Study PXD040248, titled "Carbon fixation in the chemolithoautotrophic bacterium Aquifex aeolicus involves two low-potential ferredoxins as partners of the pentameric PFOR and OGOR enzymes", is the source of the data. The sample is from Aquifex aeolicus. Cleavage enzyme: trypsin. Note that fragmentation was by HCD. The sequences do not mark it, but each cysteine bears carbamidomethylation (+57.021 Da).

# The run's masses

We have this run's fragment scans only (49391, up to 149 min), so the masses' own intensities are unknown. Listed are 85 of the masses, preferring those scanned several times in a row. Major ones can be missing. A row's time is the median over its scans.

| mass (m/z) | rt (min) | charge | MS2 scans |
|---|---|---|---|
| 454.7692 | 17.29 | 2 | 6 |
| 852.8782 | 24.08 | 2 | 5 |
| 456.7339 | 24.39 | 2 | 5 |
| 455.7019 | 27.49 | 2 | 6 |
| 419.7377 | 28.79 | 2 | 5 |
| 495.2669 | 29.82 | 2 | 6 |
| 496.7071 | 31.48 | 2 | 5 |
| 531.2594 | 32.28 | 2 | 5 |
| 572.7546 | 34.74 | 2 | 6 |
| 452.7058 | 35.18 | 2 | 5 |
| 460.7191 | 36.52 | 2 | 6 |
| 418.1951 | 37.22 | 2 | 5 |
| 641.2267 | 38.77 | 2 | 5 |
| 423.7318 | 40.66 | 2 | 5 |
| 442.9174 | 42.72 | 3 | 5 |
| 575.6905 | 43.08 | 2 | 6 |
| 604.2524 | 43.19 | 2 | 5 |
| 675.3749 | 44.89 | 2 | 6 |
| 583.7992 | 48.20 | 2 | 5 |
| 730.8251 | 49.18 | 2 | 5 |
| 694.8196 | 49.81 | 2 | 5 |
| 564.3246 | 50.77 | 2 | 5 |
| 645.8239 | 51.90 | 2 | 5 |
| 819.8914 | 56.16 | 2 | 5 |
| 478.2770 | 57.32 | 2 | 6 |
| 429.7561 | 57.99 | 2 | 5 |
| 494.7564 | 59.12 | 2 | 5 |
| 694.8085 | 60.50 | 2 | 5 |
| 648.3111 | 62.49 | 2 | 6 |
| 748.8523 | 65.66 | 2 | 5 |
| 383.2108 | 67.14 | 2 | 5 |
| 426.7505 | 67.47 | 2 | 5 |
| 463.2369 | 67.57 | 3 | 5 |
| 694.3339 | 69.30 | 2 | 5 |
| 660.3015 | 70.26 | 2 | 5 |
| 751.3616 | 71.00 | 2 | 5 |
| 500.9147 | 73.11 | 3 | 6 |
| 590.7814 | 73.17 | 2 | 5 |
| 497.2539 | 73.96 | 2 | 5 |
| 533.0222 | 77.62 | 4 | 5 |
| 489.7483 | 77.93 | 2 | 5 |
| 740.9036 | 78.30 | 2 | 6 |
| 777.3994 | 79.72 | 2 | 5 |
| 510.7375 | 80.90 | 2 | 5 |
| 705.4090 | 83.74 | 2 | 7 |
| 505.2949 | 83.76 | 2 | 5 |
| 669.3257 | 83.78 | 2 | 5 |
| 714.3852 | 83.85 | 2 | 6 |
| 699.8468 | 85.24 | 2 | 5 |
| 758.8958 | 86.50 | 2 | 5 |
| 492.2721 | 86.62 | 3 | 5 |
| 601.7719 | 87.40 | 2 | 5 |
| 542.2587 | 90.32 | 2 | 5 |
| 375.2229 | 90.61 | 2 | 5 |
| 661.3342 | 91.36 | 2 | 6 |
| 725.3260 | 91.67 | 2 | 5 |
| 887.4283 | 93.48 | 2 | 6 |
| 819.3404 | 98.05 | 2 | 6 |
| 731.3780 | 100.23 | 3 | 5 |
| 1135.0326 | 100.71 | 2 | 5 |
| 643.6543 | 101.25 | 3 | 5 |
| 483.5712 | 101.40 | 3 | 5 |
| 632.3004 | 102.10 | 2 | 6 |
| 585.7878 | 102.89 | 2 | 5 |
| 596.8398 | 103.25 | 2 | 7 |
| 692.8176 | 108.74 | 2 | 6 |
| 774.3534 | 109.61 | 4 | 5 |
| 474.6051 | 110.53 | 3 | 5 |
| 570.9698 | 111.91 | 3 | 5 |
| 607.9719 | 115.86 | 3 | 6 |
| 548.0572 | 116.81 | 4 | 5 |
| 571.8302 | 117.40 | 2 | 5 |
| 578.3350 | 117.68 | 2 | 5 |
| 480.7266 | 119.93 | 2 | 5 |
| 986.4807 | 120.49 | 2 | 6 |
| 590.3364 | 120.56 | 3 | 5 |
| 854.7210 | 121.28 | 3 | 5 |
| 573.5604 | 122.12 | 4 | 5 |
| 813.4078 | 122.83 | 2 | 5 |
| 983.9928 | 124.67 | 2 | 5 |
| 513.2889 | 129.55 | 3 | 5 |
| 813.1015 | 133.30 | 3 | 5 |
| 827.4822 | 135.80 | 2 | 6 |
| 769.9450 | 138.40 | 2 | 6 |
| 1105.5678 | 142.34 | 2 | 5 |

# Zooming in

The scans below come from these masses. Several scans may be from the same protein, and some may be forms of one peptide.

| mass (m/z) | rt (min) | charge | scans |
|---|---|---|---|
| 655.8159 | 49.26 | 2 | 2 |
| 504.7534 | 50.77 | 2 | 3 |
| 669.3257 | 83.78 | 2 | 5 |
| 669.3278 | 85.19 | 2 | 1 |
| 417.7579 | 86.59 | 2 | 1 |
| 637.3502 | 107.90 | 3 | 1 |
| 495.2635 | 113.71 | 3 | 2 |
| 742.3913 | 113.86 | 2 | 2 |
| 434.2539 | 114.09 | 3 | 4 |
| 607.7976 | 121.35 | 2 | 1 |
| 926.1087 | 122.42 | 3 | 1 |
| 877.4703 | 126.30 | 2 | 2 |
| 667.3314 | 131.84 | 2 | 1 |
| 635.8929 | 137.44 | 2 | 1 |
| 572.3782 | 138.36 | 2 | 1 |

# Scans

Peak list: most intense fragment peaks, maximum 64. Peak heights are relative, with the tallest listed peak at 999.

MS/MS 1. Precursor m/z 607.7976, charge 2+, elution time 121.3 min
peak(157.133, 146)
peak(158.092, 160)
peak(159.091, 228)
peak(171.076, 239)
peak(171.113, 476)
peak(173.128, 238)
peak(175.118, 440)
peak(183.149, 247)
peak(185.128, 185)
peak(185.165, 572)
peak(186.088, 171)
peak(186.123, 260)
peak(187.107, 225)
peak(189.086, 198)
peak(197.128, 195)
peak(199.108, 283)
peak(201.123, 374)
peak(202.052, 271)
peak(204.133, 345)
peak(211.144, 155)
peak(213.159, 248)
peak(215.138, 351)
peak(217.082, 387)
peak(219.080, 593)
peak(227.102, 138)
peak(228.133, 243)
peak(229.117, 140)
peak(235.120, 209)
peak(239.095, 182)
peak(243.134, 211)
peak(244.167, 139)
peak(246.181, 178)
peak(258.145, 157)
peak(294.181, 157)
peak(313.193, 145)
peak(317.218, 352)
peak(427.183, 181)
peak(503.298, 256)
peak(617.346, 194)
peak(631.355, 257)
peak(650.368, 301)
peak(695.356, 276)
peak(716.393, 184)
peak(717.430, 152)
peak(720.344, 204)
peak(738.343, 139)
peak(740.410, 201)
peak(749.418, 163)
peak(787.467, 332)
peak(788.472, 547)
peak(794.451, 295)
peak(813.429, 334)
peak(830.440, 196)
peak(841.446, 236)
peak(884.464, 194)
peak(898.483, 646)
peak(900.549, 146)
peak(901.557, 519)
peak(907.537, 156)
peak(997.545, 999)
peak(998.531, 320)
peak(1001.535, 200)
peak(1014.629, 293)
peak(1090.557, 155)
Sequences that fit: unassigned

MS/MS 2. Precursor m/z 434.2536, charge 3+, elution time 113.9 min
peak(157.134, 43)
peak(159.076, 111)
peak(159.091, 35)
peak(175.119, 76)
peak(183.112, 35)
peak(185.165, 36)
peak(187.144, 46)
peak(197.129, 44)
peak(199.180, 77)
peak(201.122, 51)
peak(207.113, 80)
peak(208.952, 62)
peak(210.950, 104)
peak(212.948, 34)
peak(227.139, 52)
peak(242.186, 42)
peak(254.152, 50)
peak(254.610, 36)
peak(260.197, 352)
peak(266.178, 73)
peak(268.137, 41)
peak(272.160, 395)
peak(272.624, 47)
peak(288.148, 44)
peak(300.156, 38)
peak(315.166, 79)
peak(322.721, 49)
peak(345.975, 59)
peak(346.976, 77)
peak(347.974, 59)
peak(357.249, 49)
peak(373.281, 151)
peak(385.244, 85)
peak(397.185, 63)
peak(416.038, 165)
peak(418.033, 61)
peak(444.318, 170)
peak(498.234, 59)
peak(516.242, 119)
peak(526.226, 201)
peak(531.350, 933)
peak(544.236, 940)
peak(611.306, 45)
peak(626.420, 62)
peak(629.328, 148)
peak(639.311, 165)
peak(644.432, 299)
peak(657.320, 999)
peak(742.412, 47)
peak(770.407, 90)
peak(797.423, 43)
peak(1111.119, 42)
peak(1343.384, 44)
Sequences that fit:
* EREELLSALLK (prob. 0.99)
Source protein: Flagellar motor switch protein FliM (aq_1238, O67283)
Ion assignments:
159.076 → internal SA
183.112 → internal LS-H2O
187.144 → y3++
201.122 → internal LS
242.186 → y2-H2O
254.152 → internal LSA-H2O
260.197 → y2
266.178 → y5++
268.137 → b2-H2O
272.160 → internal LSA
272.624 → b4++
322.721 → y6++
373.281 → y3
385.244 → internal LLSA
397.185 → b3-H2O
444.318 → y4
516.242 → a4
526.226 → b4-H2O
531.350 → y5
544.236 → b4
626.420 → y6-H2O
629.328 → a5
639.311 → b5-H2O
644.432 → y6
657.320 → b5
742.412 → a6
770.407 → b6

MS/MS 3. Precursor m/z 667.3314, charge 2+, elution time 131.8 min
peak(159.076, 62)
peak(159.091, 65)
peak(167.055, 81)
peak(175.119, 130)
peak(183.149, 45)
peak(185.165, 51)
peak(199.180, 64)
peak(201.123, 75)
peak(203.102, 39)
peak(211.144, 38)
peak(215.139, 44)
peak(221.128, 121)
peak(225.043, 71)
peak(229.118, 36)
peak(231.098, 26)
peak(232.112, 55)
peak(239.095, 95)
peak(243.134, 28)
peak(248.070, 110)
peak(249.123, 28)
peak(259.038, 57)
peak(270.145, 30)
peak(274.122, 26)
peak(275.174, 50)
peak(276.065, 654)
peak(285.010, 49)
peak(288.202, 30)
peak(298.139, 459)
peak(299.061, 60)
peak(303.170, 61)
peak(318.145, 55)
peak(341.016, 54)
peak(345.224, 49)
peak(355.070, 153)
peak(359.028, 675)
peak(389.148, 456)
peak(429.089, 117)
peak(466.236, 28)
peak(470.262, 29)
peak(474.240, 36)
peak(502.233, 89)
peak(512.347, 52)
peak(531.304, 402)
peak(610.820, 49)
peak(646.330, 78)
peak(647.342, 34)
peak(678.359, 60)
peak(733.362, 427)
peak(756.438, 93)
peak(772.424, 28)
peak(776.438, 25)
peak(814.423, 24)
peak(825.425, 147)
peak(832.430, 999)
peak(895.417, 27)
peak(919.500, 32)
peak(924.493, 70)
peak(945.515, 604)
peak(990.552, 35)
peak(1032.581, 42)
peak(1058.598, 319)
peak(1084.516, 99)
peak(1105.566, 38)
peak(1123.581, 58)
Sequences that fit:
* DCLIVSDWGLR (prob. 0.99)
Source protein: Exopolyphosphatase (ppx, O67040)
Ion assignments:
159.091 → Imm-W
175.119 → y1
248.070 → a2
274.122 → internal CL
276.065 → b2
288.202 → y2
345.224 → y3
389.148 → b3
474.240 → a4
502.233 → b4
531.304 → y4
646.330 → y5
733.362 → y6
814.423 → y7-H2O
832.430 → y7
945.515 → y8
1058.598 → y9

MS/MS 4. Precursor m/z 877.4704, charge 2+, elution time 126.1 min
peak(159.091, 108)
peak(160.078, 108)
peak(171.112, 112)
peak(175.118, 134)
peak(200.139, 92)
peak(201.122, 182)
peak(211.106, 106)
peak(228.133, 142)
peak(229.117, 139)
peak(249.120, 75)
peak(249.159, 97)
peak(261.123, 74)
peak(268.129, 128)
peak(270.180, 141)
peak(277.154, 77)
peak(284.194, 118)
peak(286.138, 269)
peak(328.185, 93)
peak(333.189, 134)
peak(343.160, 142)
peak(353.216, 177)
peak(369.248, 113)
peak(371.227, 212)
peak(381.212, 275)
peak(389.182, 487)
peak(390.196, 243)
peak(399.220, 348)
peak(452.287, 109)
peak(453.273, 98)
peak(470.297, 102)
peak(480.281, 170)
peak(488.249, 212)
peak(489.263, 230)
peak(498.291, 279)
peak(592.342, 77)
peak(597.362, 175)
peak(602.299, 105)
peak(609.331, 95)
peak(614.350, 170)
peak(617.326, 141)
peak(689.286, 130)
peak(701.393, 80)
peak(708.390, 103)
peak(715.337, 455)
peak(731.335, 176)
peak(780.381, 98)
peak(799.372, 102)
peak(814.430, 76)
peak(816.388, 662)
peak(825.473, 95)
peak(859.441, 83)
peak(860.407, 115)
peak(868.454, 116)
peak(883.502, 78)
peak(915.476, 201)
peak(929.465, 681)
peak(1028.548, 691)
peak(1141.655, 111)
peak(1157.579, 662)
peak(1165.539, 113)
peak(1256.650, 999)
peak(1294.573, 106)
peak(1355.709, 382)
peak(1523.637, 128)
Sequences that fit:
* EVGLVVEVITPEQEGR (prob. 0.99)
Source protein: Exopolyphosphatase (ppx, O67040)
Ion assignments:
171.112 → internal GL
175.118 → y1
201.122 → a2
211.106 → b2-H2O
229.117 → b2
268.129 → b3-H2O
270.180 → internal VGL
286.138 → b3
328.185 → internal VVE
369.248 → internal VGLV
371.227 → a4
381.212 → b4-H2O
399.220 → b4
470.297 → a5
480.281 → b5-H2O
498.291 → b5
597.362 → b6
708.390 → b7-H2O
715.337 → y6
799.372 → y7-NH3
816.388 → y7
825.473 → b8
868.454 → p-H2O++
929.465 → y8
1028.548 → y9
1157.579 → y10
1256.650 → y11
1355.709 → y12

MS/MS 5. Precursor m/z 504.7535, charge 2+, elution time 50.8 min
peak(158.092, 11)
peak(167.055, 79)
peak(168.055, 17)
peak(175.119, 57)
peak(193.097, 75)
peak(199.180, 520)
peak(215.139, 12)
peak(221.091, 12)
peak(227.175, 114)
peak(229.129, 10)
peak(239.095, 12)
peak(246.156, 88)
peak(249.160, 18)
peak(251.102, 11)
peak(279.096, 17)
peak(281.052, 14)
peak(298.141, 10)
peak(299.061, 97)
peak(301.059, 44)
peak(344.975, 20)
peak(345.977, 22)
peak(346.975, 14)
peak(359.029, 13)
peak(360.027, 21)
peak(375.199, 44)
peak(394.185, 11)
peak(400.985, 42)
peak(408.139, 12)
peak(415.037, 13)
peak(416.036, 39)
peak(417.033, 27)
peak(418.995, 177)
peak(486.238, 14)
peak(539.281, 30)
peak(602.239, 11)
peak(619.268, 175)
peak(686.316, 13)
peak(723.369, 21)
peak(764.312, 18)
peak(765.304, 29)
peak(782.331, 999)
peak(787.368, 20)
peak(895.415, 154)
Sequences that fit:
* LLEGEEYR (prob. 0.30)
Ion assignments:
158.092 → y1-NH3
175.119 → y1
199.180 → a2
227.175 → b2
764.312 → y6-H2O
765.304 → y6-NH3
782.331 → y6
895.415 → y7

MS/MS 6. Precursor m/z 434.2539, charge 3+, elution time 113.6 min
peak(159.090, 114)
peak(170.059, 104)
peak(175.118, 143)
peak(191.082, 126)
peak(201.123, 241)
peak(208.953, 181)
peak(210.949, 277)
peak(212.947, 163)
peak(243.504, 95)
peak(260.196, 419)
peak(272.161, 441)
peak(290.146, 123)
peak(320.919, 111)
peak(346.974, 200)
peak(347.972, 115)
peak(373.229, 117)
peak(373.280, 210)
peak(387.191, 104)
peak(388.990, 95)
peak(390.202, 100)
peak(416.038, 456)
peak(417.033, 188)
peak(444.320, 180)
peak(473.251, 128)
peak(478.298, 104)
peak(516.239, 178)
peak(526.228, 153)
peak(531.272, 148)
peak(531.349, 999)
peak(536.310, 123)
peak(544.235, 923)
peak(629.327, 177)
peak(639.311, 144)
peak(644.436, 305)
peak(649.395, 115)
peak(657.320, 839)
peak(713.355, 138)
The same precursor as scan 2 and at about the same time. Shared peaks include scan 2's b4, b5, y2, y3, y4, y5 and y6.
Sequences that fit:
* EREELLSALLK (prob. 0.99)
Source protein: Flagellar motor switch protein FliM (aq_1238, O67283)
Ion assignments:
201.123 → internal LS
260.196 → y2
272.161 → internal LSA
373.280 → y3
444.320 → y4
516.239 → a4
526.228 → b4-H2O
531.349 → y5
544.235 → b4
629.327 → a5
639.311 → b5-H2O
644.436 → y6
657.320 → b5

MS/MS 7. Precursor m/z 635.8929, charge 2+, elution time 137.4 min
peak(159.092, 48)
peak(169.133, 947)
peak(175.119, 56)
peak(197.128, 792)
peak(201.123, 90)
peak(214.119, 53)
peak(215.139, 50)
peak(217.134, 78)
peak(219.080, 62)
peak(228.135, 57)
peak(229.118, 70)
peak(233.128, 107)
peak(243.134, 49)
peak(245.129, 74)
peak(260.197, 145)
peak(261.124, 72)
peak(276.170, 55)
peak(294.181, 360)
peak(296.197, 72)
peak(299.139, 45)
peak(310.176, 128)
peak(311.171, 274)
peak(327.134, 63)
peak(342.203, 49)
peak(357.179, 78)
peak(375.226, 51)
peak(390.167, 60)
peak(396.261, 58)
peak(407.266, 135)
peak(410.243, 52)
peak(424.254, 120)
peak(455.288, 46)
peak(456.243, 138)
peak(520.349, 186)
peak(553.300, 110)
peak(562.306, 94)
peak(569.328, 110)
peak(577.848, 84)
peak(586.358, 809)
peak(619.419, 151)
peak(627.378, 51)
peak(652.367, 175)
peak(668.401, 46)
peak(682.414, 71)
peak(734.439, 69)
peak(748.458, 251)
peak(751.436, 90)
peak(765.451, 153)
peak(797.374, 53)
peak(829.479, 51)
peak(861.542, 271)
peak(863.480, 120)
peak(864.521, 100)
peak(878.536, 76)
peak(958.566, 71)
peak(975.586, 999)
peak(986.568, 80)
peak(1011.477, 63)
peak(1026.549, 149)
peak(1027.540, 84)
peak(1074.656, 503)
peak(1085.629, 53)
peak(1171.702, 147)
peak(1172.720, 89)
Sequences that fit:
* VPVNLEVLLFK (prob. 0.99)
Source protein: Flagellar motor switch protein FliM (aq_1238, O67283)
Ion assignments:
169.133 → a2
197.128 → b2
201.123 → internal EV-CO
214.119 → internal VN
215.139 → internal LE-CO
228.135 → internal NL
229.118 → internal EV
243.134 → internal LE
276.170 → y2-H2O
294.181 → y2
296.197 → b3
311.171 → internal PVN
342.203 → internal LEV
357.179 → internal NLE
407.266 → y3
410.243 → b4
424.254 → internal PVNL
455.288 → internal LEVL
456.243 → internal VNLE
520.349 → y4
553.300 → internal PVNLE
577.848 → y10-NH3++
586.358 → y10++
619.419 → y5
627.378 → p-NH3++
652.367 → b6
748.458 → y6
751.436 → b7
861.542 → y7
864.521 → b8
958.566 → y8-NH3
975.586 → y8
1074.656 → y9
1171.702 → y10

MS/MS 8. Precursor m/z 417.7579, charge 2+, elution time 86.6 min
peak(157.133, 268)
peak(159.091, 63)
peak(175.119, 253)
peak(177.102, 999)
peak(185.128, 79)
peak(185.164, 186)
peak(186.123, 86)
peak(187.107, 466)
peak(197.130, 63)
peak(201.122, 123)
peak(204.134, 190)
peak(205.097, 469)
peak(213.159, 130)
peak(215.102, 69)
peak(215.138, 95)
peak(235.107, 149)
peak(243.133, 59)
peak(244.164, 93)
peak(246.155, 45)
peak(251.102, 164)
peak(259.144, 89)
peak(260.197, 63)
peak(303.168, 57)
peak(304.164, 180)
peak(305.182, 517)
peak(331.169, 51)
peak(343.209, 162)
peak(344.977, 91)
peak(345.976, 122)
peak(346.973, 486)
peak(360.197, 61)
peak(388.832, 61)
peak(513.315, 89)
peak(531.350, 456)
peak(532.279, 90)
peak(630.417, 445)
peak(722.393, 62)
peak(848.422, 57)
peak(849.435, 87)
Sequences that fit:
* GFVILTGK (prob. 0.95)
Source protein: Flagellar motor switch protein FliM (aq_1238, O67283)
Ion assignments:
177.102 → a2
185.164 → internal VI-CO
186.123 → y2-H2O
187.107 → y2-NH3
197.130 → internal LT-H2O
201.122 → y4-NH3++
204.134 → y2
205.097 → b2
213.159 → internal VI
215.138 → internal LT
304.164 → b3
305.182 → y3
531.350 → y5
630.417 → y6

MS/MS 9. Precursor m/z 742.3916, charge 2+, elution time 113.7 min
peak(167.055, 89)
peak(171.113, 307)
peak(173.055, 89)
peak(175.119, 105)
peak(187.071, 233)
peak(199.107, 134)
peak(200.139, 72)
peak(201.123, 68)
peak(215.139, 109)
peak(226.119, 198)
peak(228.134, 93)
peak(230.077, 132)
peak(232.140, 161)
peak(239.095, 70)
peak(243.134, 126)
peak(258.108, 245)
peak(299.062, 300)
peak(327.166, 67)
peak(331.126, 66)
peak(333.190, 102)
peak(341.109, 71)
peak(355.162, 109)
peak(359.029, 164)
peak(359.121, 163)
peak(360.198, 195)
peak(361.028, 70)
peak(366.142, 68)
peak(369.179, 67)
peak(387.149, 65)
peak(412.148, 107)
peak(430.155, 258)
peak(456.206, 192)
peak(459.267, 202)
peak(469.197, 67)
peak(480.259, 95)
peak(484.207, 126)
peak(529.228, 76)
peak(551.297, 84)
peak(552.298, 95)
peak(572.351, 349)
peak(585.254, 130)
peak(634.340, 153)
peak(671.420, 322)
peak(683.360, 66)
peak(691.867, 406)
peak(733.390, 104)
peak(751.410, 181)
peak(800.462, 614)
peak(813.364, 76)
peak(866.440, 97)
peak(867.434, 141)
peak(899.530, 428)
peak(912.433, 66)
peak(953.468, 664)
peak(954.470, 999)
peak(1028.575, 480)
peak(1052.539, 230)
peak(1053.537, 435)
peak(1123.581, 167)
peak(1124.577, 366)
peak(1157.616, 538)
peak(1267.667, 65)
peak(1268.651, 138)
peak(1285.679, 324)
Sequences that fit:
* TPQEEVEVLVQGR (prob. 0.99)
Source protein: Flagellar motor switch protein FliM (aq_1238, O67283)
Ion assignments:
171.113 → a2
175.119 → y1
199.107 → b2
200.139 → internal VQ-CO
226.119 → internal PQ
228.134 → internal VQ
232.140 → y2
258.108 → internal QE
327.166 → b3
355.162 → internal PQE
360.198 → y3
387.149 → internal QEE
456.206 → b4
459.267 → y4
484.207 → internal PQEE
572.351 → y5
585.254 → b5
634.340 → y11-H2O++
671.420 → y6
683.360 → y12-NH3++
691.867 → y12++
733.390 → p-H2O++
800.462 → y7
813.364 → b7
899.530 → y8
912.433 → b8
1028.575 → y9
1124.577 → b10
1157.616 → y10
1267.667 → y11-H2O
1268.651 → y11-NH3
1285.679 → y11

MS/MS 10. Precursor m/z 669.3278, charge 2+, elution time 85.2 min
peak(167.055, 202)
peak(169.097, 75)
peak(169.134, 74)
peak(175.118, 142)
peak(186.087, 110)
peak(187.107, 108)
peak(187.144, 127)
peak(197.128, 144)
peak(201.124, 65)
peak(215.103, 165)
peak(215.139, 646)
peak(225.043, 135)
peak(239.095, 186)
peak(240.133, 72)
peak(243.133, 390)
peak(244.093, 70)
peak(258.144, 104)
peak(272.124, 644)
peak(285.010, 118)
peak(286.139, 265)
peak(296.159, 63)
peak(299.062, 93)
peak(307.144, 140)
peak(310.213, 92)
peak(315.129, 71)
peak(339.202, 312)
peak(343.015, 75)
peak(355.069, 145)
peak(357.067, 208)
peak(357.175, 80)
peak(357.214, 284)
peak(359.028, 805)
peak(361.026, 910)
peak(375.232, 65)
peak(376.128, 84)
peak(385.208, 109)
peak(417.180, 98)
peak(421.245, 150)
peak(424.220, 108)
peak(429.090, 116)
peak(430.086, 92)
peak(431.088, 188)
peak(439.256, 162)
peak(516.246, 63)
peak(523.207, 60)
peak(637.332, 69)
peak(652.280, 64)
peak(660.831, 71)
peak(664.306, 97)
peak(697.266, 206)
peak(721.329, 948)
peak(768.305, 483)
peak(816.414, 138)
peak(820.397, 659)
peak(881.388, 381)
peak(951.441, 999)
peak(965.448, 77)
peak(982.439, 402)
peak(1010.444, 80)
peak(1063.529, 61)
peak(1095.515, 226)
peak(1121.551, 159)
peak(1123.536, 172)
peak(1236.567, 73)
Sequences that fit:
* EIITLACTECK (prob. 0.99)
Source protein: Large ribosomal subunit protein bL33 (rpmG, O67756)
Ion assignments:
215.139 → a2
243.133 → b2
307.144 → y2
439.256 → b4-H2O
697.266 → y5
768.305 → y6
881.388 → y7
982.439 → y8
1095.515 → y9
Probable co-eluting peptide: VDGIMVGCETVR (2+, m/z 668.32): y1 175.118, b2 215.103, b3 272.124, b4 385.208, b5 516.246, y5 664.306, y6 721.329, y7 820.397, y8 951.441, y10 1121.551, y11 1236.567

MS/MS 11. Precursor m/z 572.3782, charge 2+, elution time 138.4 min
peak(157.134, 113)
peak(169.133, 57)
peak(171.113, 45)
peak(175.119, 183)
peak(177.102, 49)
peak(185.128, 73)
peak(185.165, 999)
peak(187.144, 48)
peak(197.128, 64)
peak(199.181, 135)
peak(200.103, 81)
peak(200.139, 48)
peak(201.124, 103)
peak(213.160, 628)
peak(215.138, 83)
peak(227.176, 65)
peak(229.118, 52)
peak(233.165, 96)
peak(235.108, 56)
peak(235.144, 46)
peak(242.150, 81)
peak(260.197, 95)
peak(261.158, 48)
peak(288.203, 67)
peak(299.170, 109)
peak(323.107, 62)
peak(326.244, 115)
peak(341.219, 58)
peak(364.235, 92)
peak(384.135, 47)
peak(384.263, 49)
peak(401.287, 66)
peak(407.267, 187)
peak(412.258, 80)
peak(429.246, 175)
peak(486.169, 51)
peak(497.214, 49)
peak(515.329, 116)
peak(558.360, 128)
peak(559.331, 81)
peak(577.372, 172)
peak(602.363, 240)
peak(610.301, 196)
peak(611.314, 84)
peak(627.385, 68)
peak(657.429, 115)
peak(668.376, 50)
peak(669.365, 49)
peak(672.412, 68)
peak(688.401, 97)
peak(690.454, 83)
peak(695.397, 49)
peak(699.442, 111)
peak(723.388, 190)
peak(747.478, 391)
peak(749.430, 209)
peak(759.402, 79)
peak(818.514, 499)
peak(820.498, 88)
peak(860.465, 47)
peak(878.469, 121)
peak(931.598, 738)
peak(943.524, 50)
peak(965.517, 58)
Sequences that fit:
* VILAGIGIFLK (prob. 0.99)
Source protein: Exopolyphosphatase (ppx, O67040)
Ion assignments:
157.134 → internal LA-CO
171.113 → internal GI
185.128 → internal LA
185.165 → a2
199.181 → internal IL-CO
213.160 → b2
227.176 → internal IL
233.165 → internal IF-CO
242.150 → internal LAG
260.197 → y2
261.158 → internal IF
299.170 → internal AGIG
326.244 → b3
341.219 → internal GIGI
407.267 → y3
577.372 → y5
690.454 → y6
747.478 → y7
818.514 → y8
931.598 → y9

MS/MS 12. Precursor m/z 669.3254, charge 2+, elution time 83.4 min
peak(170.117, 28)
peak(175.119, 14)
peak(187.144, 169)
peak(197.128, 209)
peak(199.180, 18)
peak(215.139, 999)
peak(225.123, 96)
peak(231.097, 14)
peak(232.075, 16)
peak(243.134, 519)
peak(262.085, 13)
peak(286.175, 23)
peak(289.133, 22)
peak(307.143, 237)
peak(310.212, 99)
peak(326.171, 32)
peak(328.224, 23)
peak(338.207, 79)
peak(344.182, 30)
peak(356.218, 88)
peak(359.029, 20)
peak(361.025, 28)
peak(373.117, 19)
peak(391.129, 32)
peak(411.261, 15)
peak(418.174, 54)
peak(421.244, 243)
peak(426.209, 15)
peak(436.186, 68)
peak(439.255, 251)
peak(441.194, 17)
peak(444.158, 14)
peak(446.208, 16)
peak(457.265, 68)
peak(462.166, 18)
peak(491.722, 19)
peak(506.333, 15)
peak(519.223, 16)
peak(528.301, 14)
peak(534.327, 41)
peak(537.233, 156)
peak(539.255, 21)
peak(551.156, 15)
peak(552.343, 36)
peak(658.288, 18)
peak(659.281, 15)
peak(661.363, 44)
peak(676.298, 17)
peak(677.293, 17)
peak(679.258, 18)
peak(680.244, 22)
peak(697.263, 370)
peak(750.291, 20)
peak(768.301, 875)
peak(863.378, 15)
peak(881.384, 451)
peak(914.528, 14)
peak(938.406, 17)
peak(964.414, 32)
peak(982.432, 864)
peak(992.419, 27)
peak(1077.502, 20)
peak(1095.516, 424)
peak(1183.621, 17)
The same precursor as scan 10, but 2 min earlier. Recurring here: that scan's b2, y2, y5, y6, y7, y8 and y9.
Sequences that fit:
* EIITLACTECK (prob. 0.99)
Source protein: Large ribosomal subunit protein bL33 (rpmG, O67756)
Ion assignments:
215.139 → a2
225.123 → b2-H2O
231.097 → internal TE
232.075 → internal AC
243.134 → b2
262.085 → internal CT
286.175 → internal TLA
289.133 → y2-H2O
307.143 → y2
328.224 → a3
338.207 → b3-H2O
356.218 → b3
373.117 → internal CTE-H2O
391.129 → internal CTE
418.174 → y3-H2O
436.186 → y3
439.255 → b4-H2O
441.194 → y7++
446.208 → internal TLAC
457.265 → b4
462.166 → internal ACTE
491.722 → y8++
519.223 → y4-H2O
537.233 → y4
539.255 → y9-H2O++
551.156 → internal CTEC
552.343 → b5-H2O
679.258 → y5-H2O
680.244 → y5-NH3
697.263 → y5
750.291 → y6-H2O
768.301 → y6
863.378 → y7-H2O
881.384 → y7
964.414 → y8-H2O
982.432 → y8
1077.502 → y9-H2O
1095.516 → y9

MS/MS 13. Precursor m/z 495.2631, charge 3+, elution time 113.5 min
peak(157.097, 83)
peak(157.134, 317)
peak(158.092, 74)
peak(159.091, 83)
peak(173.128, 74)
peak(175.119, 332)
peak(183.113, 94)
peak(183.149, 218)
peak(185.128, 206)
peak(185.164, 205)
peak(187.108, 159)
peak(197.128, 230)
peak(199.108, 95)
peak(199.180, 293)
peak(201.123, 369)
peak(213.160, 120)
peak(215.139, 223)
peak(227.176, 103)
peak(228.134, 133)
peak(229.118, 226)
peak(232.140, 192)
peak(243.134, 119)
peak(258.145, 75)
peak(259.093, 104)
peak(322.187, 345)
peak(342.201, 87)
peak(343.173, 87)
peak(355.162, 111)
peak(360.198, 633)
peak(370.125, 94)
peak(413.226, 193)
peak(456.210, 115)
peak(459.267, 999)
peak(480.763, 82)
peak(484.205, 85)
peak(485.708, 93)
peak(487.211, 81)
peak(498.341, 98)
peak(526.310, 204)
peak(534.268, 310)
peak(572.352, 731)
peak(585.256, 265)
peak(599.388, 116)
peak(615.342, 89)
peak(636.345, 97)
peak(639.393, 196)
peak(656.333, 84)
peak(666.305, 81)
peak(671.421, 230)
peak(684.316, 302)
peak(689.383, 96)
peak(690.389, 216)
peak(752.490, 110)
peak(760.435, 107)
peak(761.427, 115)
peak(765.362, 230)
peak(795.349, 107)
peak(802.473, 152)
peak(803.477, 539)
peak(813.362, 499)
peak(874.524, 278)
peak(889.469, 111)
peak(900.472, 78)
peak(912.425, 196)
Same neutral mass as scan 9, at another charge and at about the same time. The peaks in common include scan 9's b7, b8, y1, y2, y3, y4, y5 and y6.
Sequences that fit:
* TPQEEVEVLVQGR (prob. 0.99)
Source protein: Flagellar motor switch protein FliM (aq_1238, O67283)
Ion assignments:
158.092 → y1-NH3
175.119 → y1
199.108 → b2
232.140 → y2
342.201 → internal EVL
343.173 → y3-NH3
355.162 → internal PQE
360.198 → y3
456.210 → b4
459.267 → y4
484.205 → internal PQEE
572.352 → y5
585.256 → b5
666.305 → b6-H2O
671.421 → y6
684.316 → b6
795.349 → b7-H2O
813.362 → b7
912.425 → b8

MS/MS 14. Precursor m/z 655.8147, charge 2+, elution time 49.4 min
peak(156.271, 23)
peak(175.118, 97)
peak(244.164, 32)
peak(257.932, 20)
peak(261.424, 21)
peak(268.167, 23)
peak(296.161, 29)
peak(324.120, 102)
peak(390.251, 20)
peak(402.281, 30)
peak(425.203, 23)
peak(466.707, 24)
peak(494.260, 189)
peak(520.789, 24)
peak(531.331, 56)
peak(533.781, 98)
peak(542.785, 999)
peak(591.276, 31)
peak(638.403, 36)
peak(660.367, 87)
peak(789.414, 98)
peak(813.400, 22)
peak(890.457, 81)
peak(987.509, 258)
Sequences that fit:
* [-17.0265]-QDPPTEEEVKR (prob. 0.99)
Source protein: Exopolyphosphatase (ppx, O67040)
Ion assignments:
175.118 → y1
296.161 → internal PPT
324.120 → b3
402.281 → y3
425.203 → internal PPTE
494.260 → y8++
531.331 → y4
533.781 → y9-H2O++
542.785 → y9++
660.367 → y5
789.414 → y6
890.457 → y7
987.509 → y8

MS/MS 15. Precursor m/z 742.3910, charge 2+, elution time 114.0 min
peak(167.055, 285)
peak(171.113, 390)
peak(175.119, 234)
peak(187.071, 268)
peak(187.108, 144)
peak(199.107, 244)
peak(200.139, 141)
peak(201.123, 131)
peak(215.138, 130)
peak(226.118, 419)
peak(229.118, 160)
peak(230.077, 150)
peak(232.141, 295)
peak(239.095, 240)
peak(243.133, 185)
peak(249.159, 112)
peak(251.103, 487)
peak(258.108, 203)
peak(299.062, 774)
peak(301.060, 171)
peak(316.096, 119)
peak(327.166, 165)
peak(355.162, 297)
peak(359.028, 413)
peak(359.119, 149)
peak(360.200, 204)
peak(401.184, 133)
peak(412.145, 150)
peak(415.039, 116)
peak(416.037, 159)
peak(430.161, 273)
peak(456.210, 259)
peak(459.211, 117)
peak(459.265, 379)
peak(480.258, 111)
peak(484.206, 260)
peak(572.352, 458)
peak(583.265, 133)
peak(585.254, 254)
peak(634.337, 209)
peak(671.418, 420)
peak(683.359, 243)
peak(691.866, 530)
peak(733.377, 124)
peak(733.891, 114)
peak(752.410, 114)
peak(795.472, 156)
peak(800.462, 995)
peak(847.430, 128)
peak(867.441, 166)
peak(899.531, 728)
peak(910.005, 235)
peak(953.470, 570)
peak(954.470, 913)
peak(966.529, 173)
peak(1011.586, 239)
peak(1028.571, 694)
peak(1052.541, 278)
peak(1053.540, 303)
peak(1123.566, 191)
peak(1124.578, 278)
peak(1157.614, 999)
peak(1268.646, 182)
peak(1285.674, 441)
Same neutral mass as scan 13, at another charge. Recurring here: scan 13's b4, b5, y1, y2, y3, y4, y5 and y6.
Sequences that fit:
* TPQEEVEVLVQGR (prob. 0.99)
Source protein: Flagellar motor switch protein FliM (aq_1238, O67283)
Ion assignments:
171.113 → a2
175.119 → y1
199.107 → b2
201.123 → internal EV-CO
226.118 → internal PQ
229.118 → internal EV
232.141 → y2
258.108 → internal QE
327.166 → b3
355.162 → internal PQE
360.200 → y3
456.210 → b4
459.265 → y4
484.206 → internal PQEE
572.352 → y5
585.254 → b5
634.337 → y11-H2O++
671.418 → y6
683.359 → y12-NH3++
691.866 → y12++
800.462 → y7
899.531 → y8
1028.571 → y9
1124.578 → b10
1157.614 → y10
1268.646 → y11-NH3
1285.674 → y11

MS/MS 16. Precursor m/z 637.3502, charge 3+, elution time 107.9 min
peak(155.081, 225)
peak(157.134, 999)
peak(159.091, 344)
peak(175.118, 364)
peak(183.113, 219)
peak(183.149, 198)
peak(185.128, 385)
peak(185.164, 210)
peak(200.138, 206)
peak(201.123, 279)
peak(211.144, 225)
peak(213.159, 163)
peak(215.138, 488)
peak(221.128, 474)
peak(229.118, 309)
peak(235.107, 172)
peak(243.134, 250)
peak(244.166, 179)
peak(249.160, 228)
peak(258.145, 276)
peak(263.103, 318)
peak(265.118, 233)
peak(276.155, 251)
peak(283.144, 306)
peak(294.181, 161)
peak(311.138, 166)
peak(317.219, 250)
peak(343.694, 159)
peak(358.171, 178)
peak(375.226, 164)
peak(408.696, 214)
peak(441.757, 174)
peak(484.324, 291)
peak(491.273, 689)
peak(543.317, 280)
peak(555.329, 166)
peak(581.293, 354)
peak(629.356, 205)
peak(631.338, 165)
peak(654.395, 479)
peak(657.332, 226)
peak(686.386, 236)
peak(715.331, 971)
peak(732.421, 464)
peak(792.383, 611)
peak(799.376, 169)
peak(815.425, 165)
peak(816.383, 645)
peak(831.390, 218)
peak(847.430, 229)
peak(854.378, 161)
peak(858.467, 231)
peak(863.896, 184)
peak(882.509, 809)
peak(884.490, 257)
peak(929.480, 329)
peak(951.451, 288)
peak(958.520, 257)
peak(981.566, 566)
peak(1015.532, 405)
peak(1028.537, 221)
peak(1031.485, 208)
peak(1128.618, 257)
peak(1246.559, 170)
Relative to scan 4, the neutral mass is about 156.10 Da heavier. Recurring here: scan 4's y1, y6, y7, y8 and y9. Moved by the same mass: that scan's b4 to 555.329 (b5 here), b5 to 654.395 (b6 here), b8 to 981.566 (b9 here).
Sequences that fit:
* REVGLVVEVITPEQEGR (prob. 0.90)
Source protein: Exopolyphosphatase (ppx, O67040)
Ion assignments:
175.118 → y1
358.171 → y6++
408.696 → y7++
441.757 → b8++
555.329 → b5
631.338 → p-H2O+++
654.395 → b6
715.331 → y6
816.383 → y7
882.509 → b8
929.480 → y8
981.566 → b9
1028.537 → y9

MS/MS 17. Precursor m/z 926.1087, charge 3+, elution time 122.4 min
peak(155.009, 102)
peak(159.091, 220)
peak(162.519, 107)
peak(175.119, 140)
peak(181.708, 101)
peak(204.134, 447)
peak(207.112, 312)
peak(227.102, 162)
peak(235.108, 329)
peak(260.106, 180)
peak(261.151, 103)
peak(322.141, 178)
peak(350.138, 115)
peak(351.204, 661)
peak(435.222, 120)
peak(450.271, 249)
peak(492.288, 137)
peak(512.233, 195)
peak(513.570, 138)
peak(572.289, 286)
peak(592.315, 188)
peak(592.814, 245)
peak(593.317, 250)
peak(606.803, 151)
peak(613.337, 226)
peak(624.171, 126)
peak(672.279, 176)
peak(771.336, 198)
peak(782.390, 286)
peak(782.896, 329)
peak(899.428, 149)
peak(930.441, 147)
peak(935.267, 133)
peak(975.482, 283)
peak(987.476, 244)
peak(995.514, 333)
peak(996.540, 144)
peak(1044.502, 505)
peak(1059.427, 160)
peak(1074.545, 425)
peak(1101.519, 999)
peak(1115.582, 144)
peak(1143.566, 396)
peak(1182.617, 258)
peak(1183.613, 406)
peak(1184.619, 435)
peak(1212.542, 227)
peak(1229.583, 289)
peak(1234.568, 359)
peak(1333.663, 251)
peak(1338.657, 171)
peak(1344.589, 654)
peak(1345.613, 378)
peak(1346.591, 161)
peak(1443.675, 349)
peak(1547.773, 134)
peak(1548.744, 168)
Sequences that fit:
* AYSLKPEGEVCVVDQGGGSTEYVFGK (prob. 0.99)
Source protein: Exopolyphosphatase (ppx, O67040)
Ion assignments:
204.134 → y2
207.112 → a2
227.102 → internal PE
235.108 → b2
260.106 → internal VC
322.141 → b3
351.204 → y3
435.222 → b4
450.271 → y4
512.233 → internal PEGEV
613.337 → y5
930.441 → y8
975.482 → b9
987.476 → y9
1044.502 → y10
1074.545 → b10
1101.519 → y11
1212.542 → y12-NH3
1229.583 → y12
1234.568 → b11
1333.663 → b12
1344.589 → y13
1443.675 → y14

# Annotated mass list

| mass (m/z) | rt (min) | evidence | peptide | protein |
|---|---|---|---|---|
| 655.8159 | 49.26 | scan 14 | [-17.0265]-QDPPTEEEVKR | ppx |
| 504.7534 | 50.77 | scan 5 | LLEGEEYR (only a guess) | - |
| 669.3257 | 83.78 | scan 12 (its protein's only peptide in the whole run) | EIITLACTECK | rpmG (rests on one peptide) |
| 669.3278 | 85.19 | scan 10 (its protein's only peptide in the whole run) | EIITLACTECK | rpmG (rests on one peptide) |
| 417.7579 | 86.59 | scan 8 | GFVILTGK | Flagellar motor switch protein FliM (O67283) |
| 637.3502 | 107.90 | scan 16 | REVGLVVEVITPEQEGR | ppx |
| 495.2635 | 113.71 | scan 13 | TPQEEVEVLVQGR | Flagellar motor switch protein FliM (O67283) |
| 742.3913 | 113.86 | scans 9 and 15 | TPQEEVEVLVQGR | Flagellar motor switch protein FliM (O67283) |
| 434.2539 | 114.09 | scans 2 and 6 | EREELLSALLK | Flagellar motor switch protein FliM (O67283) |
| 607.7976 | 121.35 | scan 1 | unknown | - |
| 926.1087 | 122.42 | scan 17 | AYSLKPEGEVCVVDQGGGSTEYVFGK | ppx |
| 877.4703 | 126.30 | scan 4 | EVGLVVEVITPEQEGR | ppx |
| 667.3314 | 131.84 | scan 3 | DCLIVSDWGLR | ppx |
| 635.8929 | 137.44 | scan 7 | VPVNLEVLLFK | Flagellar motor switch protein FliM (O67283) |
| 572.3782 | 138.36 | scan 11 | VILAGIGIFLK | ppx |

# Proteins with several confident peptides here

- Scans 2, 6, 7, 8, 9, 13 and 15: 4 peptides of Flagellar motor switch protein FliM (aq_1238, O67283). These scans cover residues 105-126 and 140-160 of its 182 residues.
- Scans 3, 4, 11, 14, 16 and 17: 6 peptides of Exopolyphosphatase (ppx, O67040). These scans cover residues 105-121, 128-153, 177-187, 270-280 and 288-298 of its 312 residues.